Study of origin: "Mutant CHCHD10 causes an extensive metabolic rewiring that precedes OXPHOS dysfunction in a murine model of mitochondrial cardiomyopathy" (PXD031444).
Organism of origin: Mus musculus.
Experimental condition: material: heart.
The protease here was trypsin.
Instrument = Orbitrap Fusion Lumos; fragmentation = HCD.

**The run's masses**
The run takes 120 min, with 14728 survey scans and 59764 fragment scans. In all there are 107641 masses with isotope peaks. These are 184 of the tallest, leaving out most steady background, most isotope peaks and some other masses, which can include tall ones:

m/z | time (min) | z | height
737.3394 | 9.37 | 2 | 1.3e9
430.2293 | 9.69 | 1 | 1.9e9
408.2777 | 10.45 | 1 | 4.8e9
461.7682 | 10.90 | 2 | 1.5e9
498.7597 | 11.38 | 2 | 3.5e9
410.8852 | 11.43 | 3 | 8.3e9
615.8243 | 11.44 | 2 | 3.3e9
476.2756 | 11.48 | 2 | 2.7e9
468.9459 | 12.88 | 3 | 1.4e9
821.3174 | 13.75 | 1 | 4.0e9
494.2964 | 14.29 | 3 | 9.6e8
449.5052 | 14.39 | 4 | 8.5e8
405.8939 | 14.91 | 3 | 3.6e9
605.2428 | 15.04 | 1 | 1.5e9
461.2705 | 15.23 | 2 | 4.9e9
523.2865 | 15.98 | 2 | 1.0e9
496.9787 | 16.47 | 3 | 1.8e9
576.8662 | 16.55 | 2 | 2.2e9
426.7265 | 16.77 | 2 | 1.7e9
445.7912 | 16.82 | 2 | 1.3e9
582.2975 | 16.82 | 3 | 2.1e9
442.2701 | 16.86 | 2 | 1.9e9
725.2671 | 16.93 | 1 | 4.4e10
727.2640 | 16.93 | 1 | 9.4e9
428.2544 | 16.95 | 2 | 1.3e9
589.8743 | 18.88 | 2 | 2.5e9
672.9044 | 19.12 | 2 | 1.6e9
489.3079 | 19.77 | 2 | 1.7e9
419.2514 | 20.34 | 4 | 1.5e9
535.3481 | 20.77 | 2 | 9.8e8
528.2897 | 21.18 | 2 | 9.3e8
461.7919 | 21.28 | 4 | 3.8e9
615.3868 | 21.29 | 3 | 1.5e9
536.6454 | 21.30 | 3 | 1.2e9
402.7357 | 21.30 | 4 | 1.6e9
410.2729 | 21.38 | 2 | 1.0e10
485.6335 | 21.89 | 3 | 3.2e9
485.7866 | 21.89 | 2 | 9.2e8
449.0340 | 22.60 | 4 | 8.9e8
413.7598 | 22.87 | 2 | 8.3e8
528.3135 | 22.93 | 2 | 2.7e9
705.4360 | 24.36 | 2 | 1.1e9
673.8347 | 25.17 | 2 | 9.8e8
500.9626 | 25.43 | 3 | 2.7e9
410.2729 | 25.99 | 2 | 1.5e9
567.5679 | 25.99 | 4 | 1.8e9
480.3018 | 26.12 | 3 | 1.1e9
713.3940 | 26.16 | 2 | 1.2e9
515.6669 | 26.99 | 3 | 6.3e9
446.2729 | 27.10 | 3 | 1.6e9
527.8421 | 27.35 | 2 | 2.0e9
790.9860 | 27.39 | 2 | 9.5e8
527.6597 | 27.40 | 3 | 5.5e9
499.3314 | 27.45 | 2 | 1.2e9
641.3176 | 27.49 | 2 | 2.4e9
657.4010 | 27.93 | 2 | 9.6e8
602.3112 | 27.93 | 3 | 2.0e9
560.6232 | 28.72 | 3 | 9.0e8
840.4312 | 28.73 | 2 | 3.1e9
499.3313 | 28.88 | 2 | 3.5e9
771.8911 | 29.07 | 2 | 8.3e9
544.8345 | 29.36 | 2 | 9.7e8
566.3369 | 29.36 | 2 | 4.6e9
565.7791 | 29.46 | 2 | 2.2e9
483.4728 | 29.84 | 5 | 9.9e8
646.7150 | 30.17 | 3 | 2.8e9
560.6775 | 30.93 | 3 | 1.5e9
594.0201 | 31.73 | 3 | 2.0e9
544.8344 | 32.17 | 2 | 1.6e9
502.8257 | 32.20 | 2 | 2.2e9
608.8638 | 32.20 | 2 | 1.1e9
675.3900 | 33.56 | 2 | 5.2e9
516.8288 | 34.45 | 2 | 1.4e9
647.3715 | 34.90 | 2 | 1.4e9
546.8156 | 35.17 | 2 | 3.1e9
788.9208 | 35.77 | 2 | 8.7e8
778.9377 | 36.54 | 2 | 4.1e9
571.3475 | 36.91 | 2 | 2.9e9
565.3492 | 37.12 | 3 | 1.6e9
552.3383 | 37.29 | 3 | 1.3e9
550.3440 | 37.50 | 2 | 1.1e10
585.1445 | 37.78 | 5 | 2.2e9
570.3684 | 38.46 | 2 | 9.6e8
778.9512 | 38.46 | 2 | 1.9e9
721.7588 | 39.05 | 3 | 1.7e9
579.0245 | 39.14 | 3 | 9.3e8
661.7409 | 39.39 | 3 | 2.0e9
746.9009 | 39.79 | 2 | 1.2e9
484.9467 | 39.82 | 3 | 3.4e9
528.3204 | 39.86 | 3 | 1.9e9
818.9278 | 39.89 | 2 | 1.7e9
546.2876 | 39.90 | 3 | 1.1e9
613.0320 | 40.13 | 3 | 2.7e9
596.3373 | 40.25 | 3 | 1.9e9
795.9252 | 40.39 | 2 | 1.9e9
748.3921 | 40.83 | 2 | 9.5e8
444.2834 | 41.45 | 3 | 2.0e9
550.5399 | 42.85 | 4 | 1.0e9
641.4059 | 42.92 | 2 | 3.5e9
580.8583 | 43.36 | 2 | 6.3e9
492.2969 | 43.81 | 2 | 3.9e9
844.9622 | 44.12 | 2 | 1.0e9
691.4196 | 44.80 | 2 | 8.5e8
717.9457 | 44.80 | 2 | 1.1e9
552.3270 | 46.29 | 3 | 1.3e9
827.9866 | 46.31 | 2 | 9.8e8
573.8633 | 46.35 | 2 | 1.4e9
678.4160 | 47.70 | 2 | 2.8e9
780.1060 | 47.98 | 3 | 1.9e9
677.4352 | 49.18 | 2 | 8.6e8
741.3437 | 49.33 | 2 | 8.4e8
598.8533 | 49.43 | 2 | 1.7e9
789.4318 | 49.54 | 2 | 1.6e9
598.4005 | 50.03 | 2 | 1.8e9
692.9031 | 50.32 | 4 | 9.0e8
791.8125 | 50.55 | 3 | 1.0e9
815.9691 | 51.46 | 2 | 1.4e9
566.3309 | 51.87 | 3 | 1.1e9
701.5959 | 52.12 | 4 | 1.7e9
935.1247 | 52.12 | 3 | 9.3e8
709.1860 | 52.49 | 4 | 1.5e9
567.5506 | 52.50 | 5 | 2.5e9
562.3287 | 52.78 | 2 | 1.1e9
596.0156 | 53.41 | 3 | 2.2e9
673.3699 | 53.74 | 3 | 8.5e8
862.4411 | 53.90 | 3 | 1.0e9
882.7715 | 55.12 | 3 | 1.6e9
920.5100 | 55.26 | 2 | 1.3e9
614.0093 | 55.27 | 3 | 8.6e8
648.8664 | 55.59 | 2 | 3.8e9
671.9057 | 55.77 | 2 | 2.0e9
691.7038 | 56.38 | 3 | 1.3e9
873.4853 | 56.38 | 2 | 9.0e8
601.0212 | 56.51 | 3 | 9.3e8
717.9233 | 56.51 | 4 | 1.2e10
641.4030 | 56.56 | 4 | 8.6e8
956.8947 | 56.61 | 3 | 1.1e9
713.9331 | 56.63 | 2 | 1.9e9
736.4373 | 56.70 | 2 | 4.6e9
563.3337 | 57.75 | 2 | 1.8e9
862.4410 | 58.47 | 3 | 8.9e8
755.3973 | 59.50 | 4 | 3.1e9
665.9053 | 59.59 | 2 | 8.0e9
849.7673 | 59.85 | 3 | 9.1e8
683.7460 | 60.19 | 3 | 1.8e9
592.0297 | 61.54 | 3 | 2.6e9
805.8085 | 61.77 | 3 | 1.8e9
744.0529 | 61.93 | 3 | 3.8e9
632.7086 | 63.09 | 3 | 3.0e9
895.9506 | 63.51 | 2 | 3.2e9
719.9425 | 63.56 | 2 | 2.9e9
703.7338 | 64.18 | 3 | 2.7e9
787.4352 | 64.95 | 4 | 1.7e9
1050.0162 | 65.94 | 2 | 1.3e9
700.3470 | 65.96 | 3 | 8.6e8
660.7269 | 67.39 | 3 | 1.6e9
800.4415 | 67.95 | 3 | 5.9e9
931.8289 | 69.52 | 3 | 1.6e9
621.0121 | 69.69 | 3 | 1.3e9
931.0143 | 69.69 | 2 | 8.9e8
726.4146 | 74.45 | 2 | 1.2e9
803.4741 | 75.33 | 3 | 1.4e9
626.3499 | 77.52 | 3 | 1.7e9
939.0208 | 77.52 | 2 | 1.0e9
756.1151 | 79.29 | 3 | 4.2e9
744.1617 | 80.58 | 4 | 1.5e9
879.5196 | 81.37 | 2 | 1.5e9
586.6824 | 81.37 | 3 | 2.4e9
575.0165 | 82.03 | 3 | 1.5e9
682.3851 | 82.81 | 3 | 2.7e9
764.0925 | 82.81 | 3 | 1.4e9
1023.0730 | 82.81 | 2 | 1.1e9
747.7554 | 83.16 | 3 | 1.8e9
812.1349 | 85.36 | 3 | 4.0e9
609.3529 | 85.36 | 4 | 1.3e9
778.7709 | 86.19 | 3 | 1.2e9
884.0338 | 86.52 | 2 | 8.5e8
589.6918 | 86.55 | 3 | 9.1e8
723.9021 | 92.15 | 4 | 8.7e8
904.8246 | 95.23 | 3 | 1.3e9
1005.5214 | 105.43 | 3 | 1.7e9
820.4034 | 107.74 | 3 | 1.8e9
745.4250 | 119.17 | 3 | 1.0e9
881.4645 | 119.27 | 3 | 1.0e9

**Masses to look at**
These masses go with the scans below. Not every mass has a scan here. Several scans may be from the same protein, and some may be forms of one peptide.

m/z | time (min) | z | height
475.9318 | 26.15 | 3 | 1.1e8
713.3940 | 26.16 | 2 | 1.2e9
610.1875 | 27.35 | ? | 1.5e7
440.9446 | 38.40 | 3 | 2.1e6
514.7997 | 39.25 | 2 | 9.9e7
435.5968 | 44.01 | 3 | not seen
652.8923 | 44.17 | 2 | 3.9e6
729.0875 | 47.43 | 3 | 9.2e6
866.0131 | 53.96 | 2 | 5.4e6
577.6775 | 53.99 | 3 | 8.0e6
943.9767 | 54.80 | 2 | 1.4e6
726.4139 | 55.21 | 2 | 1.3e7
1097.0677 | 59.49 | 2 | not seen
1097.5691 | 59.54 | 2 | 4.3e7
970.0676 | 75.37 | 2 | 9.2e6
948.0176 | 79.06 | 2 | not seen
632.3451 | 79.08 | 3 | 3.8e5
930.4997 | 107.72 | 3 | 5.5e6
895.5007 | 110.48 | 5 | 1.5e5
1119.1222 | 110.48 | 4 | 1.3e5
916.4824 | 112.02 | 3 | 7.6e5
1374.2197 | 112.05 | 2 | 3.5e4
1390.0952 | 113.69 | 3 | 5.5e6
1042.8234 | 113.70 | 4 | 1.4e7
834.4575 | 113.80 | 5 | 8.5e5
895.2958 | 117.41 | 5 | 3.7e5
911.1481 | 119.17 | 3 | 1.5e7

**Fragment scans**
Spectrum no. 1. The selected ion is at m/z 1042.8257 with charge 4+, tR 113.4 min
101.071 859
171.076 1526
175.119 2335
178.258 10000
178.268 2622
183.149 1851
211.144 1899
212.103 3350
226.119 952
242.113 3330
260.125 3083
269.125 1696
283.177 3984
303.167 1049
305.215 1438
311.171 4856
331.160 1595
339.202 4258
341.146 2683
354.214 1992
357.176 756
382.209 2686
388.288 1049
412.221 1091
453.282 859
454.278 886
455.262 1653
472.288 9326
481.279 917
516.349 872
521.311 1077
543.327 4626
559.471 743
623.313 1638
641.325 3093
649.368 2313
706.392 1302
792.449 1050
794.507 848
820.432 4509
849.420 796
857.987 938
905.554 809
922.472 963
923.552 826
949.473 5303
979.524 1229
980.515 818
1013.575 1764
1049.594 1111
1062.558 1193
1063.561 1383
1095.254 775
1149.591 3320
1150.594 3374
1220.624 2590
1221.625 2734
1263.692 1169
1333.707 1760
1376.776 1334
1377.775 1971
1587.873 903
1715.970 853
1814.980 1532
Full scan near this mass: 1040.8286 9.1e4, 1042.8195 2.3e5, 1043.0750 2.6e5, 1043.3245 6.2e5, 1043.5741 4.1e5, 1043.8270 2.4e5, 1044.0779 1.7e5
Identified fragments:
m/z 175.119: y1
m/z 472.288: y4
m/z 543.327: y5
m/z 706.392: y6
m/z 820.432: y7
m/z 949.473: y8
m/z 1062.558: y9
m/z 1149.591: y10
m/z 1220.624: y11
m/z 1333.707: y12
m/z 260.125: b3
m/z 331.160: b4
m/z 641.325: b8
m/z 979.524: b11
m/z 454.278: y4-H2O
m/z 455.262: y4-NH3
m/z 171.076: b2-H2O
m/z 242.113: b3-H2O
m/z 623.313: b8-H2O
m/z 303.167: a4
m/z 183.149: int PL-CO
m/z 211.144: int PL
m/z 212.103: int PN
m/z 226.119: int QP
m/z 269.125: int PNG
m/z 311.171: int PGGV
m/z 339.202: int PLQ
m/z 341.146: int PQD
m/z 357.176: int QDL
m/z 382.209: int LPNG
m/z 481.279: int PNGLV
m/z 521.311: int PGGVPL
m/z 794.507: int FTK[+304.2071]L
m/z 101.071: Imm-Q
m/z 305.215: intact tag
m/z 1063.561: y9 iso1
m/z 1150.594: y10 iso1
m/z 1221.625: y11 iso1
Top hit: TSAAPGGVPLQPQDLEFTK[+304.2071]LPNGLVIASLENYAPLSR (strong)

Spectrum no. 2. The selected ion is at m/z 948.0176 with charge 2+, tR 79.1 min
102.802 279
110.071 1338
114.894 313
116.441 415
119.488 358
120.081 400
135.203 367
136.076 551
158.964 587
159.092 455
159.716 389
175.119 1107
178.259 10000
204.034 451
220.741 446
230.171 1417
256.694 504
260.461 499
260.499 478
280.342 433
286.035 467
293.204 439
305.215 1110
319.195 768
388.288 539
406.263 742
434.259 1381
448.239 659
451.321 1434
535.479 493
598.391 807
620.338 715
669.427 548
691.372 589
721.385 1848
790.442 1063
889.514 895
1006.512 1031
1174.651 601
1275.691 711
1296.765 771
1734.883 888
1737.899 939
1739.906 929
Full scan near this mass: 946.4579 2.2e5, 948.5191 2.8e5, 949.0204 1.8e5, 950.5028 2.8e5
Identified fragments:
m/z 175.119: y1
m/z 721.385: y7
m/z 1006.512: y10
m/z 434.259: b1
m/z 620.338: b2
m/z 691.372: b3
m/z 790.442: b4
m/z 889.514: b5
m/z 1174.651: b8
m/z 1275.691: b9
m/z 406.263: a1
m/z 159.092: Imm-W
m/z 305.215: intact tag
Top hit: [+304.2071]-EWAVVLGDTTVTSGR (very strong)

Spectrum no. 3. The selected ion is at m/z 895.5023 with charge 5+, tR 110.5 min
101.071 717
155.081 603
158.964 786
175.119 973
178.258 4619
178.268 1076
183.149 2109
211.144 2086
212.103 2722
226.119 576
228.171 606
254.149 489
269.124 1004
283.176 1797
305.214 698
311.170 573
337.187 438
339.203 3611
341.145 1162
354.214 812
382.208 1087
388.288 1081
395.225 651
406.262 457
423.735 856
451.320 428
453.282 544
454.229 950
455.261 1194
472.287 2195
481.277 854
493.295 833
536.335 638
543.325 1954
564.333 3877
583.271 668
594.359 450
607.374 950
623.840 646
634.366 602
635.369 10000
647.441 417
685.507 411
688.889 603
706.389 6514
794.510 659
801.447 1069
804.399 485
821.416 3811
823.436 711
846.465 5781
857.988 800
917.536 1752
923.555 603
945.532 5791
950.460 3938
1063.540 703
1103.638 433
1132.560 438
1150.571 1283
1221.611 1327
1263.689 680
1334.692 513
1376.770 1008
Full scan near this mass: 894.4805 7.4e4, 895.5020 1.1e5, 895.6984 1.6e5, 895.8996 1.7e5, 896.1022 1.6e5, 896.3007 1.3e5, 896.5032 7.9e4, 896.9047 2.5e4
Against scan 1, this peptide measures about 305.20 Da heavier. The peaks in common include that scan's y1, y4, y5 and y6.
Identified fragments:
m/z 175.119: y1
m/z 472.287: y4
m/z 543.325: y5
m/z 706.389: y6
m/z 821.416: y7
m/z 950.460: y8
m/z 1063.540: y9
m/z 1150.571: y10
m/z 1221.611: y11
m/z 1334.692: y12
m/z 406.262: b1
m/z 493.295: b2
m/z 564.333: b3
m/z 635.369: b4
m/z 846.465: b7
m/z 945.532: b8
m/z 455.261: y4-NH3
m/z 1132.560: y10-H2O
m/z 536.335: a3
m/z 607.374: a4
m/z 917.536: a8
m/z 155.081: int PG
m/z 183.149: int PL-CO
m/z 211.144: int PL
m/z 212.103: int PN
m/z 226.119: int QP
m/z 254.149: int GVP
m/z 269.124: int PNG
m/z 311.170: int PGGV
m/z 339.203: int PLQ
m/z 341.145: int PQD
m/z 382.208: int LPNG
m/z 454.229: int PQDL
m/z 481.277: int PNGLV
m/z 583.271: int PQDLE
m/z 594.359: int PNGLVI
m/z 647.441: int TK[+304.2071]L
m/z 794.510: int FTK[+304.2071]L
m/z 101.071: Imm-Q
m/z 305.214: intact tag
Top hit: [+304.2071]-TSAAPGGVPLQPQDLEFTK[+304.2071]LPNGLVIASLEN[+0.9840]YAPLSR (strong)

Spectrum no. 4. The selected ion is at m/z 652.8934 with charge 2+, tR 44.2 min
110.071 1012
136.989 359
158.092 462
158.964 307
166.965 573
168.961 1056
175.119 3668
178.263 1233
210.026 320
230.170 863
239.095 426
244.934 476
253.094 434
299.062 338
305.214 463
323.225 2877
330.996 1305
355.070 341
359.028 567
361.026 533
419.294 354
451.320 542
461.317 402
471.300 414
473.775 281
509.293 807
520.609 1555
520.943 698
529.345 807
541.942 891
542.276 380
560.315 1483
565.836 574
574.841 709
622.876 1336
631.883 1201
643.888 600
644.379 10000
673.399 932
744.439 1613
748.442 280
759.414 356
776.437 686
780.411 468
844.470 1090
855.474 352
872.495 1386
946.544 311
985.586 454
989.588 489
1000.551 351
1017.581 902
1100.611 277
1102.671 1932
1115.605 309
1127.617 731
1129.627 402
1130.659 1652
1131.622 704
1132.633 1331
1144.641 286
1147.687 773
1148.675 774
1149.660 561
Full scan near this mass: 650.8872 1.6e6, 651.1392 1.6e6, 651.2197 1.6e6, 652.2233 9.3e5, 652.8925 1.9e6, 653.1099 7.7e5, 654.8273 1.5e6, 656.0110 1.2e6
Identified fragments:
m/z 175.119: y1
m/z 529.345: y5
m/z 844.470: y7
m/z 461.317: b1
m/z 776.437: b3
m/z 946.544: b5
m/z 473.775: b5^2
m/z 1017.581: b6
m/z 509.293: b6^2
m/z 1130.659: b7
m/z 565.836: b7^2
m/z 158.092: y1-NH3
m/z 759.414: b3-NH3
m/z 1000.551: b6-NH3
m/z 748.442: a3
m/z 989.588: a6
m/z 1102.671: a7
m/z 643.888: precursor-H2O^2
m/z 644.379: precursor-NH3^2
m/z 305.214: intact tag
Top hit: [+304.2071]-RWEVAALR (strong)

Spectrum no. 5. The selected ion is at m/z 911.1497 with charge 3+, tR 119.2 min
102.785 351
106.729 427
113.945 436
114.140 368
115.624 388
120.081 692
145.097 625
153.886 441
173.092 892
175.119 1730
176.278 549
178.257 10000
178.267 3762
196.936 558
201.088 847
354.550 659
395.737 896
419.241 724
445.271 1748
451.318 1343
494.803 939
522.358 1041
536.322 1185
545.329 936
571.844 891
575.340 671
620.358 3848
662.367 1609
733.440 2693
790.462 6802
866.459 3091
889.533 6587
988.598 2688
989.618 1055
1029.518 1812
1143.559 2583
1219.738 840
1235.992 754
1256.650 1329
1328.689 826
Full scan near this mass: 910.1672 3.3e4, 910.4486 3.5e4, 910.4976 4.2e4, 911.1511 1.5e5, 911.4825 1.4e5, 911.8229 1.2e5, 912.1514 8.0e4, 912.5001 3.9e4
Identified fragments:
m/z 175.119: y1
m/z 419.241: y3
m/z 575.340: y5
m/z 662.367: y6
m/z 866.459: y8
m/z 1029.518: y9
m/z 1143.559: y10
m/z 1256.650: y11
m/z 620.358: b3
m/z 733.440: b4
m/z 790.462: b5
m/z 889.533: b6
m/z 988.598: b7
m/z 145.097: int TA-CO
m/z 173.092: int TA
m/z 201.088: int AE
m/z 120.081: Imm-F
Top hit: [+304.2071]-TVDIGVVTAEDALNYGFSGVMLR (very strong)

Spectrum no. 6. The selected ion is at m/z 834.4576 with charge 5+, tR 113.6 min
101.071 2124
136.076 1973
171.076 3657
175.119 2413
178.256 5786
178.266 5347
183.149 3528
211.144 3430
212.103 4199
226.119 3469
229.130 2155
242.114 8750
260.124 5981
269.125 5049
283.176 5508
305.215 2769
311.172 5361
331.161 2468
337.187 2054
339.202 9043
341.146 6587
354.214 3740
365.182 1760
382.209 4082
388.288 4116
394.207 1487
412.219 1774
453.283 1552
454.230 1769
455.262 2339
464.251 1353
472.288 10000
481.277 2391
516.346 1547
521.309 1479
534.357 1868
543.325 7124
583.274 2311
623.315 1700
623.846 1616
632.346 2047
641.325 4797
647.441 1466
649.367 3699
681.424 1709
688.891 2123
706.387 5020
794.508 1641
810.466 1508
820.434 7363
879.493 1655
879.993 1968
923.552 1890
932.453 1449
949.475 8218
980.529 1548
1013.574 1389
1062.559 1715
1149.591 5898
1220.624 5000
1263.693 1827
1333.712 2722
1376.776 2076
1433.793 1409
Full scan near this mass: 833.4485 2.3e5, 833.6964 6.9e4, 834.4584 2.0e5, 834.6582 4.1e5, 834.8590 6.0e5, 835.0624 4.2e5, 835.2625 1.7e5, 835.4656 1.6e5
Same neutral mass as scan 1, in a different charge state and at about the same time. Shared peaks include scan 1's y5, y6, y7, y8, y9, y10, y11 and y12.
Identified fragments:
m/z 175.119: y1
m/z 472.288: y4
m/z 543.325: y5
m/z 706.387: y6
m/z 820.434: y7
m/z 949.475: y8
m/z 1062.559: y9
m/z 1149.591: y10
m/z 1220.624: y11
m/z 1333.712: y12
m/z 260.124: b3
m/z 331.161: b4
m/z 641.325: b8
m/z 455.262: y4-NH3
m/z 932.453: y8-NH3
m/z 171.076: b2-H2O
m/z 242.114: b3-H2O
m/z 623.315: b8-H2O
m/z 183.149: int PL-CO
m/z 211.144: int PL
m/z 212.103: int PN
m/z 226.119: int QP
m/z 269.125: int PNG
m/z 311.172: int PGGV
m/z 339.202: int PLQ
m/z 341.146: int PQD
m/z 382.209: int LPNG
m/z 454.230: int PQDL
m/z 481.277: int PNGLV
m/z 516.346: int TK[+304.2071]-H2O
m/z 521.309: int PGGVPL
m/z 534.357: int TK[+304.2071]
m/z 583.274: int PQDLE
m/z 647.441: int TK[+304.2071]L
m/z 681.424: int FTK[+304.2071]
m/z 794.508: int FTK[+304.2071]L
m/z 810.466: int EFTK[+304.2071]
m/z 101.071: Imm-Q
m/z 136.076: Imm-Y
m/z 305.215: intact tag
Top hit: TSAAPGGVPLQPQDLEFTK[+304.2071]LPNGLVIASLENYAPLSR (strong)

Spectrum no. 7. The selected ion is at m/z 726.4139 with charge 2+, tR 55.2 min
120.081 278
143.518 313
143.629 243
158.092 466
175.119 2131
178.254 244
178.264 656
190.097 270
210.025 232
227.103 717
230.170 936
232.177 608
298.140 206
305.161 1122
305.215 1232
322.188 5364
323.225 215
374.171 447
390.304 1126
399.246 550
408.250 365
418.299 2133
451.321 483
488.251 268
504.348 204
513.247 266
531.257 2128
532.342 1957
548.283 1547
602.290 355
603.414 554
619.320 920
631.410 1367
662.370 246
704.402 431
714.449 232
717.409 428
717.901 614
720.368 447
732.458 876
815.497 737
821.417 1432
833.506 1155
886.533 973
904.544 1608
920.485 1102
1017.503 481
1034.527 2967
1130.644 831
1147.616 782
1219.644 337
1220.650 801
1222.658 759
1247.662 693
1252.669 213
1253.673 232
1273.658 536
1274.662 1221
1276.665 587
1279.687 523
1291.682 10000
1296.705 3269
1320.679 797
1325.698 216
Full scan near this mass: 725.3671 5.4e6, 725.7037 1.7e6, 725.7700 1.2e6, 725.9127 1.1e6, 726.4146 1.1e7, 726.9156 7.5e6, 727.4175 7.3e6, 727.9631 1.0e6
Identified fragments:
m/z 175.119: y1
m/z 322.188: y2
m/z 548.283: y4
m/z 619.320: y5
m/z 720.368: y6
m/z 821.417: y7
m/z 920.485: y8
m/z 1034.527: y9
m/z 418.299: b1
m/z 532.342: b2
m/z 631.410: b3
m/z 732.458: b4
m/z 833.506: b5
m/z 904.544: b6
m/z 1130.644: b8
m/z 158.092: y1-NH3
m/z 305.161: y2-NH3
m/z 531.257: y4-NH3
m/z 602.290: y5-NH3
m/z 1017.503: y9-NH3
m/z 714.449: b4-H2O
m/z 815.497: b5-H2O
m/z 886.533: b6-H2O
m/z 390.304: a1
m/z 504.348: a2
m/z 603.414: a3
m/z 717.409: precursor-H2O^2
m/z 717.901: precursor-NH3^2
m/z 227.103: int PE
m/z 298.140: int APE
m/z 374.171: int PEF
m/z 120.081: Imm-F
m/z 305.215: intact tag
Top hit: [+304.2071]-LNVTTAPEFR (very strong)

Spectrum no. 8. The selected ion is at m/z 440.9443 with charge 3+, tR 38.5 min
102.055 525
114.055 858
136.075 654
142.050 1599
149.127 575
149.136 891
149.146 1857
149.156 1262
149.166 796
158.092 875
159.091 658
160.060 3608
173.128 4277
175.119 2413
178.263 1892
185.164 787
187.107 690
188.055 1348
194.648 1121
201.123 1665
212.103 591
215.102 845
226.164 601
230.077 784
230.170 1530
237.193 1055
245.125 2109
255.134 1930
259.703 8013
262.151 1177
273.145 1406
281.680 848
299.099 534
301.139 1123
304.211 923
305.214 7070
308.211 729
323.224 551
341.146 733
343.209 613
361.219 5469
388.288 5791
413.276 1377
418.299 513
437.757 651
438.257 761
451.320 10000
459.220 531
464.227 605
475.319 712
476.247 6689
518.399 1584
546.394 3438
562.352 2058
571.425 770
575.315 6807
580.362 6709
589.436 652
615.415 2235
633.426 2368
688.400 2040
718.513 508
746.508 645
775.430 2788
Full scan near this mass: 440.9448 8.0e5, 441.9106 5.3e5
Identified fragments:
m/z 175.119: y1
m/z 262.151: y2
m/z 361.219: y3
m/z 476.247: y4
m/z 575.315: y5
m/z 688.400: y6
m/z 775.430: y7
m/z 546.394: b2
m/z 633.426: b3
m/z 746.508: b4
m/z 158.092: y1-NH3
m/z 245.125: y2-NH3
m/z 343.209: y3-H2O
m/z 459.220: y4-NH3
m/z 615.415: b3-H2O
m/z 308.211: b3-H2O^2
m/z 518.399: a2
m/z 718.513: a4
m/z 413.276: int LSLV
m/z 305.214: intact tag
Top hit: K[+304.2071]LSLVDVSR (strong)

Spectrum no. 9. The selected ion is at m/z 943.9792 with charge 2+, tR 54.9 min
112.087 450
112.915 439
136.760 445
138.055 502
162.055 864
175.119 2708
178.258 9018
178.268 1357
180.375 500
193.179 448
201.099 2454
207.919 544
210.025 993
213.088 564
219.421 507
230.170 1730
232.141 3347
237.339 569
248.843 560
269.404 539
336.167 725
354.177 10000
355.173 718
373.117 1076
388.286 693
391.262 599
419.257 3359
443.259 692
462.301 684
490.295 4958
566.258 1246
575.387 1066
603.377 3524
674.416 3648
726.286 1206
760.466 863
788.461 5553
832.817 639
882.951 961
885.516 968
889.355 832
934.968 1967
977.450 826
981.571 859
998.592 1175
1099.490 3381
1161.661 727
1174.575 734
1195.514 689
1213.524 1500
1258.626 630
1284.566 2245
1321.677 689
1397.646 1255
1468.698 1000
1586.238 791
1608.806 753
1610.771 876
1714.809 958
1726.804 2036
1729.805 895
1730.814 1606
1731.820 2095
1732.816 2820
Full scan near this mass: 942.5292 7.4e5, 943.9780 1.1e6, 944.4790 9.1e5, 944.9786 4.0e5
Identified fragments: no assignments
Top hit: unknown

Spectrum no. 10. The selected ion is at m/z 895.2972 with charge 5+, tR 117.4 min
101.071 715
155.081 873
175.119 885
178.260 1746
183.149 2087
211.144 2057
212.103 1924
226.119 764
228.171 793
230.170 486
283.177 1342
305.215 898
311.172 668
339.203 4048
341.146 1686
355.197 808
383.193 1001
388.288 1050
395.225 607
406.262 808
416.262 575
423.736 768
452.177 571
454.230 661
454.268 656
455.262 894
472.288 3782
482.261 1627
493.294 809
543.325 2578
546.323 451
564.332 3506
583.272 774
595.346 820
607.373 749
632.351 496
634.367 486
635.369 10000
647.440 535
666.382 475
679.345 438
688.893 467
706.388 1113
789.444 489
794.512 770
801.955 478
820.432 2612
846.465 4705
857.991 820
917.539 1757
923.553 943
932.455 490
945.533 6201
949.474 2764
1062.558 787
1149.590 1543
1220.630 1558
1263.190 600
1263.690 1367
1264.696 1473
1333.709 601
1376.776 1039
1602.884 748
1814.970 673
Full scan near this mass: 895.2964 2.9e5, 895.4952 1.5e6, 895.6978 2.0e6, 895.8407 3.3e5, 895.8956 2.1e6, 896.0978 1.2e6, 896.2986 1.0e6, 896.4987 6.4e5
Against scan 1, the neutral mass is about 304.18 Da heavier. The peaks in common include scan 1's y5, y6, y7, y8, y9, y10, y11 and y12.
Identified fragments:
m/z 175.119: y1
m/z 472.288: y4
m/z 543.325: y5
m/z 706.388: y6
m/z 820.432: y7
m/z 949.474: y8
m/z 1062.558: y9
m/z 1149.590: y10
m/z 1220.630: y11
m/z 1333.709: y12
m/z 1602.884: y15
m/z 801.955: y15^2
m/z 406.262: b1
m/z 493.294: b2
m/z 564.332: b3
m/z 635.369: b4
m/z 789.444: b6
m/z 846.465: b7
m/z 945.533: b8
m/z 455.262: y4-NH3
m/z 932.455: y8-NH3
m/z 546.323: b3-H2O
m/z 1264.696: b19-H2O^2
m/z 607.373: a4
m/z 917.539: a8
m/z 155.081: int PG
m/z 183.149: int PL-CO
m/z 211.144: int PL
m/z 212.103: int PN
m/z 226.119: int QP
m/z 311.172: int PGGV
m/z 339.203: int PLQ
m/z 341.146: int PQD
m/z 454.230: int PQDL
m/z 583.272: int PQDLE
m/z 647.440: int TK[+304.2071]L
m/z 679.345: int PLQPQD
m/z 794.512: int FTK[+304.2071]L
m/z 101.071: Imm-Q
m/z 305.215: intact tag
Top hit: [+304.2071]-TSAAPGGVPLQPQDLEFTK[+304.2071]LPNGLVIASLENYAPLSR (very strong)

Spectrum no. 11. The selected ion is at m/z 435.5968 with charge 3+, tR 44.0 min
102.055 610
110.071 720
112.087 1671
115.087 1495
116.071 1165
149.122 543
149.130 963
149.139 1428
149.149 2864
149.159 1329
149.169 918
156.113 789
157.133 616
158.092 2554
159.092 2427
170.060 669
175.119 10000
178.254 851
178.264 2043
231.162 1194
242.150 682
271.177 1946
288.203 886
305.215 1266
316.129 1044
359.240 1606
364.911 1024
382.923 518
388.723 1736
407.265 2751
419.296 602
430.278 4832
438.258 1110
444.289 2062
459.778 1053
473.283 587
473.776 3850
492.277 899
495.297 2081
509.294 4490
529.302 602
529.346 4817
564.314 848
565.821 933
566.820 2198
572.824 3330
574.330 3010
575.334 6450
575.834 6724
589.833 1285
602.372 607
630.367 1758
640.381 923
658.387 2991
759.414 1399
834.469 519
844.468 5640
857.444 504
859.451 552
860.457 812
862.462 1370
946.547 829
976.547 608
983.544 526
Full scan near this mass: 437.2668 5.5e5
The same neutral mass as scan 4, in a different charge state and at about the same time. Shared peaks include that scan's b5, b5^2, b6^2, y1, y5 and y7.
Identified fragments:
m/z 175.119: y1
m/z 288.203: y2
m/z 359.240: y3
m/z 430.278: y4
m/z 529.346: y5
m/z 658.387: y6
m/z 844.468: y7
m/z 231.162: b1^2
m/z 388.723: b3^2
m/z 438.258: b4^2
m/z 946.547: b5
m/z 473.776: b5^2
m/z 509.294: b6^2
m/z 158.092: y1-NH3
m/z 271.177: y2-NH3
m/z 640.381: y6-H2O
m/z 630.367: b2-NH3
m/z 759.414: b3-NH3
m/z 242.150: int VAA
m/z 316.129: int WE
m/z 102.055: Imm-E
m/z 112.087: Imm-R-NH3
m/z 159.092: Imm-W
m/z 305.215: intact tag
Top hit: [+304.2071]-RWEVAALR (very strong)

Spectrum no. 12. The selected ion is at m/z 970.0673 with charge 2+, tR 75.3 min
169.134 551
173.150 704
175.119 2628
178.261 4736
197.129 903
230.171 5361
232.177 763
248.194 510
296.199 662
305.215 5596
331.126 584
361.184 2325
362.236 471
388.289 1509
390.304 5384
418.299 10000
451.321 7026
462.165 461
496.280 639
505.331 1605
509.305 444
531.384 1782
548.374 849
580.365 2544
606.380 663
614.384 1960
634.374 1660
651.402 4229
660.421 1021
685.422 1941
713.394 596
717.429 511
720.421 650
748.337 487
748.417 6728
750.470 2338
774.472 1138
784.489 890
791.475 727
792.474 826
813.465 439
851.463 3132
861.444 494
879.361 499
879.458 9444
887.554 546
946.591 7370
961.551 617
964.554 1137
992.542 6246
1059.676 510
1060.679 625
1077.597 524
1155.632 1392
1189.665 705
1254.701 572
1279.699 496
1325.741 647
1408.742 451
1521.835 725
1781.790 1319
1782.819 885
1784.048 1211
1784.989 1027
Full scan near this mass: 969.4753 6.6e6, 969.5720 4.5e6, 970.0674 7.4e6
Identified fragments:
m/z 451.321: y1
m/z 580.365: y2
m/z 651.402: y3
m/z 750.470: y4
m/z 946.591: y6
m/z 1059.676: y7
m/z 418.299: b1
m/z 505.331: b2
m/z 634.374: b3
m/z 748.417: b4
m/z 879.458: b5
m/z 992.542: b6
m/z 861.444: b5-H2O
m/z 390.304: a1
m/z 606.380: a3
m/z 720.421: a4
m/z 851.463: a5
m/z 964.554: a6
m/z 169.134: int PV-CO
m/z 197.129: int PV
m/z 296.199: int PVV
m/z 331.126: int SEN
m/z 462.165: int SENM
m/z 496.280: int PVVAE
m/z 305.215: intact tag
m/z 1060.679: y7 iso1
Top hit: [+304.2071]-ISENMIPVVAEK[+304.2071] via the M+1 peak (strong)

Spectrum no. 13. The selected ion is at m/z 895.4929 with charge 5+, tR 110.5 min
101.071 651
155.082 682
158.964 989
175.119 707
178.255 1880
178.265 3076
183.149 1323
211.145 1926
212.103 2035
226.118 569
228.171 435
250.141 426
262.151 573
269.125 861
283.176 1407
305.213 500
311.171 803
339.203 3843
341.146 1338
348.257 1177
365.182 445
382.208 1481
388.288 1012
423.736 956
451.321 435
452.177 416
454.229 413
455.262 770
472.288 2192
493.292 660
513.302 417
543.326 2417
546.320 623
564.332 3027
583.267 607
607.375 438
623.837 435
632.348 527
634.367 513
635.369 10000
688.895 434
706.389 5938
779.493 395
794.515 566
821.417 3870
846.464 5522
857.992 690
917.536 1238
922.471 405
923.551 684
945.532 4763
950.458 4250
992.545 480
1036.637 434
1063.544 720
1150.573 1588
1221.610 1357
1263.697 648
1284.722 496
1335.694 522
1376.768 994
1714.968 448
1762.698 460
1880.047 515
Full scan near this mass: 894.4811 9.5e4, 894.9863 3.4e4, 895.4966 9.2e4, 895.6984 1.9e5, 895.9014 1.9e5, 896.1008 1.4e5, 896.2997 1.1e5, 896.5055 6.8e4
The same precursor as scan 3 and at about the same time. Recurring here: that scan's y4, y5, y6, y7, y8, y9, y10 and y11.
Identified fragments:
m/z 175.119: y1
m/z 262.151: y2
m/z 472.288: y4
m/z 543.326: y5
m/z 706.389: y6
m/z 821.417: y7
m/z 950.458: y8
m/z 1063.544: y9
m/z 1150.573: y10
m/z 1221.610: y11
m/z 493.292: b2
m/z 564.332: b3
m/z 635.369: b4
m/z 846.464: b7
m/z 945.532: b8
m/z 455.262: y4-NH3
m/z 546.320: b3-H2O
m/z 607.375: a4
m/z 917.536: a8
m/z 155.082: int PG
m/z 183.149: int PL-CO
m/z 211.145: int PL
m/z 212.103: int PN
m/z 226.118: int QP
m/z 269.125: int PNG
m/z 311.171: int PGGV
m/z 339.203: int PLQ
m/z 341.146: int PQD
m/z 382.208: int LPNG
m/z 454.229: int PQDL
m/z 794.515: int FTK[+304.2071]L
m/z 101.071: Imm-Q
m/z 305.213: intact tag
Top hit: [+304.2071]-TSAAPGGVPLQPQDLEFTK[+304.2071]LPNGLVIASLEN[+0.9840]YAPLSR (strong)

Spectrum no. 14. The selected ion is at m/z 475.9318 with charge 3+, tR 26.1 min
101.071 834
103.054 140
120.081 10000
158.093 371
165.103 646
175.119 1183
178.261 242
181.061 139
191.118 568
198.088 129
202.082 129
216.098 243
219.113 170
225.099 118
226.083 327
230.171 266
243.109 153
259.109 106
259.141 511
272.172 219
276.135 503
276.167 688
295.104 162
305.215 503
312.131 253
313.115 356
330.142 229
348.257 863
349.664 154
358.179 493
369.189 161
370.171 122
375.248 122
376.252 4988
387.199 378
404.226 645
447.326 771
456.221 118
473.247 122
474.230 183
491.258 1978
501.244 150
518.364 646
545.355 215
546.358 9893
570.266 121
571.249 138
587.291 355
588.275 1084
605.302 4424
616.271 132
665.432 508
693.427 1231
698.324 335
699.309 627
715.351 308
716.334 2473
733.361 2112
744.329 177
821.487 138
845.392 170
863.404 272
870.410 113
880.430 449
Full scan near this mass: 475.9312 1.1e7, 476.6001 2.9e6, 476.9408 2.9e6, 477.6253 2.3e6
Identified fragments:
m/z 175.119: y1
m/z 276.167: y2
m/z 404.226: y3
m/z 491.258: y4
m/z 605.302: y5
m/z 733.361: y6
m/z 880.430: y7
m/z 376.252: b1
m/z 546.358: b3
m/z 693.427: b4
m/z 821.487: b5
m/z 158.093: y1-NH3
m/z 259.141: y2-NH3
m/z 387.199: y3-NH3
m/z 473.247: y4-H2O
m/z 474.230: y4-NH3
m/z 587.291: y5-H2O
m/z 588.275: y5-NH3
m/z 715.351: y6-H2O
m/z 716.334: y6-NH3
m/z 358.179: y6-H2O^2
m/z 863.404: y7-NH3
m/z 348.257: a1
m/z 447.326: a2
m/z 518.364: a3
m/z 665.432: a4
m/z 191.118: int AF-CO
m/z 198.088: int SQ-H2O
m/z 202.082: int NS
m/z 216.098: int SQ
m/z 219.113: int AF
m/z 243.109: int QN
m/z 276.135: int FQ
m/z 312.131: int QNS-H2O
m/z 330.142: int QNS
m/z 101.071: Imm-Q
m/z 120.081: Imm-F
m/z 305.215: intact tag
Top hit: [+304.2071]-AVAFQNSQTR (very strong)

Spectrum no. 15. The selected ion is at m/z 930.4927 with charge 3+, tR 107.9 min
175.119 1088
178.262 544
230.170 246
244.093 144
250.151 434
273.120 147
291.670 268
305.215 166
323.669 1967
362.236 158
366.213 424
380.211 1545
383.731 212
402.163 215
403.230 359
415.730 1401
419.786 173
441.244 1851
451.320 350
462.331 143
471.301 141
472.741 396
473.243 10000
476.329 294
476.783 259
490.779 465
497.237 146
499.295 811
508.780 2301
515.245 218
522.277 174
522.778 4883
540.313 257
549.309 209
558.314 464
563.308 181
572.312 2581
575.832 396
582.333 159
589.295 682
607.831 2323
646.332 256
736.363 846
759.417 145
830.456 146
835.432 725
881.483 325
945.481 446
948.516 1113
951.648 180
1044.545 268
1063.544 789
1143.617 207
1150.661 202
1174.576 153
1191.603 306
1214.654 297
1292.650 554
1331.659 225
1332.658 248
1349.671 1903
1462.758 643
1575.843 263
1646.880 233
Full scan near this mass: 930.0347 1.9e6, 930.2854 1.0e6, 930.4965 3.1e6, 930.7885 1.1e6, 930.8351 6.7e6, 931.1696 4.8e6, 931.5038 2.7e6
Identified fragments:
m/z 175.119: y1
m/z 403.230: y3
m/z 589.295: y5
m/z 736.363: y6
m/z 835.432: y7
m/z 948.516: y8
m/z 1063.544: y9
m/z 1191.603: y10
m/z 1292.650: y11
m/z 1349.671: y12
m/z 1462.758: y13
m/z 1575.843: y14
m/z 1646.880: y15
m/z 362.236: b1
m/z 499.295: b2
m/z 250.151: b2^2
m/z 646.332: b3
m/z 323.669: b3^2
m/z 759.417: b4
m/z 380.211: b4^2
m/z 830.456: b5
m/z 415.730: b5^2
m/z 945.481: b6
m/z 473.243: b6^2
m/z 1044.545: b7
m/z 522.778: b7^2
m/z 1143.617: b8
m/z 572.312: b8^2
m/z 1214.654: b9
m/z 607.831: b9^2
m/z 273.120: y2-NH3
m/z 515.245: y4-NH3
m/z 1174.576: y10-NH3
m/z 1331.659: y12-H2O
m/z 582.333: b3-CH4SO
m/z 881.483: b6-CH4SO
m/z 563.308: b8-H2O^2
m/z 1150.661: b9-CH4SO
m/z 471.301: a2
m/z 244.093: int QD
m/z 402.163: int GTQD
m/z 305.215: intact tag
m/z 1332.658: y12-H2O iso1
Top hit: [+304.2071]-GHM[+15.9949]LADVVAIIGTQDIVFGEIDR (strong)

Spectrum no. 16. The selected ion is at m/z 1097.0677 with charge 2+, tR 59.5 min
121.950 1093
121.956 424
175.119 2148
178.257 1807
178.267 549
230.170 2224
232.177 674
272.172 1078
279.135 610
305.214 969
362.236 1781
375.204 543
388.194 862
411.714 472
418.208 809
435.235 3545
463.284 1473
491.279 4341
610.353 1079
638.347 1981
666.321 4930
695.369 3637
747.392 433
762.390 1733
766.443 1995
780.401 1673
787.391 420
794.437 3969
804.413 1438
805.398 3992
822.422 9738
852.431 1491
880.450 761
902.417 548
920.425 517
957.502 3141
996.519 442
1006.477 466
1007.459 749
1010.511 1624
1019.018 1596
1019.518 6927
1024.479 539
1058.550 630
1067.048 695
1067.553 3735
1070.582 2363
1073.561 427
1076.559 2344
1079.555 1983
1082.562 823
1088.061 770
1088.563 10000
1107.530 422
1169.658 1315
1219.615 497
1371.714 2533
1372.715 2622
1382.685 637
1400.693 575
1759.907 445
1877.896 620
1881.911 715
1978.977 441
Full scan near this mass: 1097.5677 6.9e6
Identified fragments:
m/z 175.119: y1
m/z 435.235: y3
m/z 822.422: y7
m/z 1024.479: y9
m/z 362.236: b1
m/z 491.279: b2
m/z 638.347: b3
m/z 695.369: b4
m/z 794.437: b5
m/z 957.502: b6
m/z 1070.582: b7
m/z 1169.658: b8
m/z 1371.714: b10
m/z 418.208: y3-NH3
m/z 747.392: y6-H2O
m/z 804.413: y7-H2O
m/z 805.398: y7-NH3
m/z 920.425: y8-NH3
m/z 1006.477: y9-H2O
m/z 1007.459: y9-NH3
m/z 1219.615: y11-NH3
m/z 463.284: a2
m/z 610.353: a3
m/z 766.443: a5
m/z 1088.061: precursor-H2O^2
m/z 1088.563: precursor-NH3^2
m/z 388.194: int GSSR
m/z 305.214: intact tag
m/z 1372.715: b10 iso1
Top hit: [+304.2071]-GEFGVYLVSDGSSRPYR (very strong)

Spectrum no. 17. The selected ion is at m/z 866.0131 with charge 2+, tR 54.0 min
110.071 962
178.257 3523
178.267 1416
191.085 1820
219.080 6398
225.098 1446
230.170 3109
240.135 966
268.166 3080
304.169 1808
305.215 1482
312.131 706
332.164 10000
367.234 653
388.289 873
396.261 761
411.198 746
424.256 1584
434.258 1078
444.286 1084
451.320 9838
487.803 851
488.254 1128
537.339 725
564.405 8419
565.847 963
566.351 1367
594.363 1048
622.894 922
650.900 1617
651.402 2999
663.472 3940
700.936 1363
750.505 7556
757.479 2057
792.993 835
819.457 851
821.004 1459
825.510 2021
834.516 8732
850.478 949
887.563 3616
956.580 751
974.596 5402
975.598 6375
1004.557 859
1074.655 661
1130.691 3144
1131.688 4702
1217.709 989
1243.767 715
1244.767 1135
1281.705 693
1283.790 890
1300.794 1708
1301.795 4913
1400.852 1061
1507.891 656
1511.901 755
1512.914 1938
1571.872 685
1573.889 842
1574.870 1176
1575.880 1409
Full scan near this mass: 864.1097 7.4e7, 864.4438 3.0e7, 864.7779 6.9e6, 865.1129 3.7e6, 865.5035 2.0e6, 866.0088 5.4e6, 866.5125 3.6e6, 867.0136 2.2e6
Identified fragments:
m/z 451.320: y1
m/z 564.405: y2
m/z 663.472: y3
m/z 750.505: y4
m/z 887.563: y5
m/z 974.596: y6
m/z 537.339: y7^2
m/z 1130.691: y8
m/z 565.847: y8^2
m/z 1243.767: y9
m/z 1300.794: y10
m/z 650.900: y10^2
m/z 219.080: b2
m/z 332.164: b3
m/z 488.254: b5
m/z 956.580: y6-H2O
m/z 268.166: b3-CH4SO
m/z 367.234: b4-CH4SO
m/z 424.256: b5-CH4SO
m/z 594.363: b7-CH4SO
m/z 1004.557: b11-CH4SO
m/z 191.085: a2
m/z 304.169: a3
m/z 225.098: int SH
m/z 312.131: int SHS
m/z 411.198: int VSHS
m/z 110.071: Imm-H
m/z 305.215: intact tag
m/z 975.598: y6 iso1
Top hit: M[+15.9949]ALVGLGVSHSVLK[+304.2071] (very strong)

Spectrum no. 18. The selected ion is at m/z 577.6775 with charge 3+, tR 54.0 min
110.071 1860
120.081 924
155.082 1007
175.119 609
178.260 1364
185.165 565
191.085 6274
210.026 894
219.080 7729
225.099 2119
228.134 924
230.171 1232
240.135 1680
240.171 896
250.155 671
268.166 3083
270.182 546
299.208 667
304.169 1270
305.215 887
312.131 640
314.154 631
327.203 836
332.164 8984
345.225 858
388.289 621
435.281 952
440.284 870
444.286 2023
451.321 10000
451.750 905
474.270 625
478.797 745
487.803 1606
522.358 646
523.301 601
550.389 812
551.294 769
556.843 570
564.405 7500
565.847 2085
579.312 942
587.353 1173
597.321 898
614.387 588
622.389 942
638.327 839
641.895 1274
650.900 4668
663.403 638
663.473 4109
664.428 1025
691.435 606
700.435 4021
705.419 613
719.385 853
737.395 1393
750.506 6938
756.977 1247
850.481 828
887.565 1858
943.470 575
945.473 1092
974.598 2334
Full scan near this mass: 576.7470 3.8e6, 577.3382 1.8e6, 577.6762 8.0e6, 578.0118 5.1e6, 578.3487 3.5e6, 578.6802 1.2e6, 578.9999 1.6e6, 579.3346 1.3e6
The same neutral mass as scan 17, in a different charge state and at about the same time. Recurring here: scan 17's y1, y2, y3, y4, y5, y6, y8^2 and y10^2.
Identified fragments:
m/z 451.321: y1
m/z 564.405: y2
m/z 663.473: y3
m/z 750.506: y4
m/z 887.565: y5
m/z 444.286: y5^2
m/z 974.598: y6
m/z 487.803: y6^2
m/z 565.847: y8^2
m/z 622.389: y9^2
m/z 650.900: y10^2
m/z 700.435: y11^2
m/z 756.977: y12^2
m/z 219.080: b2
m/z 332.164: b3
m/z 435.281: y5-H2O^2
m/z 478.797: y6-H2O^2
m/z 556.843: y8-H2O^2
m/z 641.895: y10-H2O^2
m/z 691.435: y11-H2O^2
m/z 155.082: b2-CH4SO
m/z 268.166: b3-CH4SO
m/z 314.154: b3-H2O
m/z 191.085: a2
m/z 304.169: a3
m/z 225.099: int SH
m/z 228.134: int GLG
m/z 270.182: int LVG
m/z 312.131: int SHS
m/z 327.203: int VGLG
m/z 110.071: Imm-H
m/z 305.215: intact tag
Top hit: M[+15.9949]ALVGLGVSHSVLK[+304.2071] (very strong)

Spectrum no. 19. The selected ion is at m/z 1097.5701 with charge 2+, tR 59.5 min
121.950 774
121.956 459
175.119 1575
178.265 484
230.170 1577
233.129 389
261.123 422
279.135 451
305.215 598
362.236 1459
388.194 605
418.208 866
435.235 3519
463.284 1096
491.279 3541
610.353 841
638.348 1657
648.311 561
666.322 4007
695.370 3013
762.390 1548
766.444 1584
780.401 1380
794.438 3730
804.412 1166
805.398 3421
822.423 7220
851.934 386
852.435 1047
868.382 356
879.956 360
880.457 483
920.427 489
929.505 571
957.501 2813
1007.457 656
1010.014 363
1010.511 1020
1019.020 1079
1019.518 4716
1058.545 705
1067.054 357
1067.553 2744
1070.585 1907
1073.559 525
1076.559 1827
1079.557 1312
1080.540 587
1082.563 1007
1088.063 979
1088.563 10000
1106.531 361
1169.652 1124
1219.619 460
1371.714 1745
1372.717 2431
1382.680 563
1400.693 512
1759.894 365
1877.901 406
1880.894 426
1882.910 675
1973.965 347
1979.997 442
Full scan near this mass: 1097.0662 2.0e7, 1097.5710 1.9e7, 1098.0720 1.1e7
Identified fragments:
m/z 175.119: y1
m/z 435.235: y3
m/z 822.423: y7
m/z 851.934: y15^2
m/z 362.236: b1
m/z 491.279: b2
m/z 638.348: b3
m/z 695.370: b4
m/z 794.438: b5
m/z 957.501: b6
m/z 1070.585: b7
m/z 1169.652: b8
m/z 1371.714: b10
m/z 879.956: b14^2
m/z 1010.014: b16^2
m/z 418.208: y3-NH3
m/z 804.412: y7-H2O
m/z 805.398: y7-NH3
m/z 920.427: y8-NH3
m/z 1007.457: y9-NH3
m/z 1106.531: y10-NH3
m/z 1219.619: y11-NH3
m/z 1382.680: y12-NH3
m/z 463.284: a2
m/z 610.353: a3
m/z 766.444: a5
m/z 929.505: a6
m/z 1088.063: precursor-H2O^2
m/z 1088.563: precursor-NH3^2
m/z 233.129: int PY-CO
m/z 261.123: int PY
m/z 388.194: int GSSR
m/z 305.215: intact tag
m/z 852.435: y15^2 iso1
m/z 880.457: b14^2 iso1
m/z 1010.511: b16^2 iso1
m/z 1372.717: b10 iso1
Top hit: [+304.2071]-GEFGVYLVSDGSSRPYR via the M+1 peak (very strong)

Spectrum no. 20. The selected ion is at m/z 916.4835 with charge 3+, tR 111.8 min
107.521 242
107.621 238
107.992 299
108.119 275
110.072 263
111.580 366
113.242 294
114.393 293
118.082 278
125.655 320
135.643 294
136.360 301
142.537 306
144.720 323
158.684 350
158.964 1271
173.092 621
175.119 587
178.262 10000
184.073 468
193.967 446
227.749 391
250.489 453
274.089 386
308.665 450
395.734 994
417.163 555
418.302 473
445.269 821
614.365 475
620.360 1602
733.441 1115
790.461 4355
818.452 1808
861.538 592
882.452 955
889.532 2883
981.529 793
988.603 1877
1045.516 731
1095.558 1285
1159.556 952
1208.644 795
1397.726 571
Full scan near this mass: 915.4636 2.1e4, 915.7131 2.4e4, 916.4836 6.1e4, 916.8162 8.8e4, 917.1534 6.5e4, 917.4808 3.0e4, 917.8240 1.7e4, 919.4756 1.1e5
Relative to scan 5, the neutral mass is about 16.00 Da heavier. Shared peaks include scan 5's b3, b4, b5, b6, b7 and y1. Shifted by that mass: that scan's y8 to 882.452, y9 to 1045.516, y10 to 1159.556.
Identified fragments:
m/z 175.119: y1
m/z 882.452: y8
m/z 1045.516: y9
m/z 1159.556: y10
m/z 620.360: b3
m/z 733.441: b4
m/z 790.461: b5
m/z 889.532: b6
m/z 988.603: b7
m/z 614.365: y6-CH4SO
m/z 818.452: y8-CH4SO
m/z 1095.558: y10-CH4SO
m/z 1208.644: y11-CH4SO
m/z 861.538: a6
m/z 417.163: int TAED
Top hit: [+304.2071]-TVDIGVVTAEDALNYGFSGVM[+15.9949]LR (strong)

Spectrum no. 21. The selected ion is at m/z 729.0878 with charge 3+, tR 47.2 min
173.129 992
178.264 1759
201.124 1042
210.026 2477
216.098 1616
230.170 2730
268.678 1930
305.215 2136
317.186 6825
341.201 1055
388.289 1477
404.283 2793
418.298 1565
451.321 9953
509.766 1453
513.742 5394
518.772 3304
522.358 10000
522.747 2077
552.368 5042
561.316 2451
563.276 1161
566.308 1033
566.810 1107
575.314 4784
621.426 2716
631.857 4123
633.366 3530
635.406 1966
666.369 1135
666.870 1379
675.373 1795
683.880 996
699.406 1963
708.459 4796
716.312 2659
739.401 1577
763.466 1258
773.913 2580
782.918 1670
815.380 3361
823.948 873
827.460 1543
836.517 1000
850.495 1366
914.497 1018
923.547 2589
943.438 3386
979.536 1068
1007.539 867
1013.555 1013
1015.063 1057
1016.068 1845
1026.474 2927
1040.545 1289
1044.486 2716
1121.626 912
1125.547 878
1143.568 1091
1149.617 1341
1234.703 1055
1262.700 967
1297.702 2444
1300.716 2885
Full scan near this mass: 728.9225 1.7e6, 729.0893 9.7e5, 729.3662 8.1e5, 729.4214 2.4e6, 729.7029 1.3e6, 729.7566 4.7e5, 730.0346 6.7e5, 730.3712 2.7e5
Identified fragments:
m/z 451.321: y1
m/z 522.358: y2
m/z 621.426: y3
m/z 708.459: y4
m/z 836.517: y5
m/z 923.547: y6
m/z 633.366: b3
m/z 317.186: b3^2
m/z 518.772: b7^2
m/z 1149.617: b8
m/z 575.314: b8^2
m/z 1262.700: b9
m/z 631.857: b9^2
m/z 675.373: b10^2
m/z 739.401: b11^2
m/z 782.918: b12^2
m/z 509.766: b7-H2O^2
m/z 566.308: b8-H2O^2
m/z 666.369: b10-H2O^2
m/z 773.913: b12-H2O^2
m/z 1121.626: a8
m/z 1234.703: a9
m/z 173.129: int SL-CO
m/z 201.124: int SL
m/z 216.098: int NT
m/z 305.215: intact tag
m/z 566.810: b8-H2O^2 iso1
m/z 666.870: b10-H2O^2 iso1
Top hit: [+304.2071]-RGN[+0.9840]NTTSLLSQSVAK[+304.2071] (very strong)

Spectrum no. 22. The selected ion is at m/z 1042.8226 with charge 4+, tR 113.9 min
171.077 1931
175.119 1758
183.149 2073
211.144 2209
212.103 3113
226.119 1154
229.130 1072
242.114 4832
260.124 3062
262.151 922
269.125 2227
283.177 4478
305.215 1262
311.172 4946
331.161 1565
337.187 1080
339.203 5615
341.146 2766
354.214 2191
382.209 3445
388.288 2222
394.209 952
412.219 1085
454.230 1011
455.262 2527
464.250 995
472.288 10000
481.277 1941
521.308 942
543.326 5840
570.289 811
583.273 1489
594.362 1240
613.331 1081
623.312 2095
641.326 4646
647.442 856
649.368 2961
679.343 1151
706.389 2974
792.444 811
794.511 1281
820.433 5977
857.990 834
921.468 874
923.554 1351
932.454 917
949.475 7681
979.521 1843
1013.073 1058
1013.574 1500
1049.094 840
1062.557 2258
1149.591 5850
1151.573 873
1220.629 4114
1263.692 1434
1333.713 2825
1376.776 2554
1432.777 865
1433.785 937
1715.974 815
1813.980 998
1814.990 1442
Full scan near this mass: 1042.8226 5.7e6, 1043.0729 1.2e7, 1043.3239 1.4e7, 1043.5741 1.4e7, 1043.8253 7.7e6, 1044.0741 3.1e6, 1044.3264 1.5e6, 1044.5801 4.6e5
Same neutral mass as scan 6, in a different charge state and at about the same time. Shared peaks include scan 6's y5, y6, y7, y8, y9, y10, y11 and y12.
Identified fragments:
m/z 175.119: y1
m/z 262.151: y2
m/z 472.288: y4
m/z 543.326: y5
m/z 706.389: y6
m/z 820.433: y7
m/z 949.475: y8
m/z 1062.557: y9
m/z 1149.591: y10
m/z 1220.629: y11
m/z 1333.713: y12
m/z 1432.777: y13
m/z 1813.980: y17
m/z 260.124: b3
m/z 331.161: b4
m/z 641.326: b8
m/z 979.521: b11
m/z 455.262: y4-NH3
m/z 932.454: y8-NH3
m/z 171.077: b2-H2O
m/z 242.114: b3-H2O
m/z 623.312: b8-H2O
m/z 613.331: a8
m/z 183.149: int PL-CO
m/z 211.144: int PL
m/z 212.103: int PN
m/z 226.119: int QP
m/z 269.125: int PNG
m/z 311.172: int PGGV
m/z 339.203: int PLQ
m/z 341.146: int PQD
m/z 382.209: int LPNG
m/z 454.230: int PQDL
m/z 481.277: int PNGLV
m/z 521.308: int PGGVPL
m/z 583.273: int PQDLE
m/z 594.362: int PNGLVI
m/z 647.442: int TK[+304.2071]L
m/z 679.343: int PLQPQD
m/z 794.511: int FTK[+304.2071]L
m/z 305.215: intact tag
m/z 1433.785: y13 iso1
m/z 1814.990: y17 iso1
Top hit: TSAAPGGVPLQPQDLEFTK[+304.2071]LPNGLVIASLENYAPLSR (very strong)

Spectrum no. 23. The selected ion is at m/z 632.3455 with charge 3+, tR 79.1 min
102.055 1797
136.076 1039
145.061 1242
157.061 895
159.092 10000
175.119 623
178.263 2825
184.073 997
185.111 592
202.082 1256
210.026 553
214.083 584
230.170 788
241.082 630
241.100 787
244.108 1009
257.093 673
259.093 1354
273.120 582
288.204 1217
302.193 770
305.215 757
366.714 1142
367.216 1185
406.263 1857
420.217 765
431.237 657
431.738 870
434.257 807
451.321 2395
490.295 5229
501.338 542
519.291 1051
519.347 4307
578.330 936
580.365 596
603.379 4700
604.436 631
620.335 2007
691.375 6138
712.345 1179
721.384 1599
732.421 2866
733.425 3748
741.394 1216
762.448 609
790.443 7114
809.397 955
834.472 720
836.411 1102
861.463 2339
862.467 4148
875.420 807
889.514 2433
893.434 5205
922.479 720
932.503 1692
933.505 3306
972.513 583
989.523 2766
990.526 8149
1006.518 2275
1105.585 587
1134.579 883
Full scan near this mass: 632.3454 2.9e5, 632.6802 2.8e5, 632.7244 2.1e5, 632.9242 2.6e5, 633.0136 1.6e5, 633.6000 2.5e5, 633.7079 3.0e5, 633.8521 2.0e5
Same neutral mass as scan 2, at another charge and at about the same time. Recurring here: that scan's b1, b2, b3, b4, b5, y1, y7 and y10.
Identified fragments:
m/z 175.119: y1
m/z 420.217: y4
m/z 519.291: y5
m/z 721.384: y7
m/z 836.411: y8
m/z 893.434: y9
m/z 1006.518: y10
m/z 1105.585: y11
m/z 434.257: b1
m/z 620.335: b2
m/z 691.375: b3
m/z 790.443: b4
m/z 889.514: b5
m/z 875.420: y9-H2O
m/z 406.263: a1
m/z 762.448: a4
m/z 102.055: Imm-E
m/z 159.092: Imm-W
m/z 305.215: intact tag
Top hit: [+304.2071]-EWAVVLGDTTVTSGR (very strong)

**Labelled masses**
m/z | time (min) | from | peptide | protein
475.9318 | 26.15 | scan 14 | [+304.2071]-AVAFQNSQTR | Uqcrc2
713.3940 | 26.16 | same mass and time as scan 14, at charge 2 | [+304.2071]-AVAFQNSQTR | Uqcrc2
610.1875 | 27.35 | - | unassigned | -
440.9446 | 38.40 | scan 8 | K[+304.2071]LSLVDVSR | Spryd4
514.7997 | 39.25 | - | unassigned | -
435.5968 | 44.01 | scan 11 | [+304.2071]-RWEVAALR | Uqcrc2
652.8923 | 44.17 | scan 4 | [+304.2071]-RWEVAALR | Uqcrc2
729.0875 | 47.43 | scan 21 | [+304.2071]-RGN[+0.9840]NTTSLLSQSVAK[+304.2071] | Uqcrc2
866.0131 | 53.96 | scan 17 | M[+15.9949]ALVGLGVSHSVLK[+304.2071] | Uqcrc2
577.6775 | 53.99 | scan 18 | M[+15.9949]ALVGLGVSHSVLK[+304.2071] | Uqcrc2
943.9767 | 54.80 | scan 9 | unassigned | -
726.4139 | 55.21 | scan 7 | [+304.2071]-LNVTTAPEFR | Uqcrc2
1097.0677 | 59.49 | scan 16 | [+304.2071]-GEFGVYLVSDGSSRPYR | Ndufs2
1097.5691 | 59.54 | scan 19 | [+304.2071]-GEFGVYLVSDGSSRPYR via the M+1 peak | Ndufs2
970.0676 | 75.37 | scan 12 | [+304.2071]-ISENMIPVVAEK[+304.2071] via the M+1 peak | Ces1d
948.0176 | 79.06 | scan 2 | [+304.2071]-EWAVVLGDTTVTSGR | Spryd4
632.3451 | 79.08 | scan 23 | [+304.2071]-EWAVVLGDTTVTSGR | Spryd4
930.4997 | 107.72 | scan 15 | [+304.2071]-GHM[+15.9949]LADVVAIIGTQDIVFGEIDR | Ndufs2
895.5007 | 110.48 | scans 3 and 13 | [+304.2071]-TSAAPGGVPLQPQDLEFTK[+304.2071]LPNGLVIASLEN[+0.9840]YAPLSR | Uqcrc2
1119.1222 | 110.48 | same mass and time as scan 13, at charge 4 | [+304.2071]-TSAAPGGVPLQPQDLEFTK[+304.2071]LPNGLVIASLEN[+0.9840]YAPLSR | Uqcrc2
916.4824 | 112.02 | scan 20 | [+304.2071]-TVDIGVVTAEDALNYGFSGVM[+15.9949]LR | Ndufs2
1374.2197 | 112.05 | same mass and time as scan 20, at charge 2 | [+304.2071]-TVDIGVVTAEDALNYGFSGVM[+15.9949]LR | Ndufs2
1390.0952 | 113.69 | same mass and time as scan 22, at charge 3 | TSAAPGGVPLQPQDLEFTK[+304.2071]LPNGLVIASLENYAPLSR | Uqcrc2
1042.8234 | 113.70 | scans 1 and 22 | TSAAPGGVPLQPQDLEFTK[+304.2071]LPNGLVIASLENYAPLSR | Uqcrc2
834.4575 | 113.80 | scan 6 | TSAAPGGVPLQPQDLEFTK[+304.2071]LPNGLVIASLENYAPLSR | Uqcrc2
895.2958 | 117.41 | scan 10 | [+304.2071]-TSAAPGGVPLQPQDLEFTK[+304.2071]LPNGLVIASLENYAPLSR | Uqcrc2
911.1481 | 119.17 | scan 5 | [+304.2071]-TVDIGVVTAEDALNYGFSGVMLR | Ndufs2

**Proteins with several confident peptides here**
- Scans 1, 3, 4, 6, 7, 10, 11, 13, 14, 17, 18, 21 and 22: 6 peptides of Cytochrome b-c1 complex subunit 2, mitochondrial (Uqcrc2, Q9DB77). These scans cover residues 24-60, 138-155, 163-172, 218-231 and 301-315 of its 453 residues.
- Scans 2, 8 and 23: 2 peptides of SPRY domain-containing protein 4 (Spryd4, Q91WK1). These scans cover residues 73-87 and 161-169 of its 207 residues.
- Scans 5, 15, 16, 19 and 20: 3 peptides of NADH dehydrogenase [ubiquinone] iron-sulfur protein 2, mitochondrial (Ndufs2, Q91WD5). These scans cover residues 272-294, 405-421 and 441-463 of its 463 residues.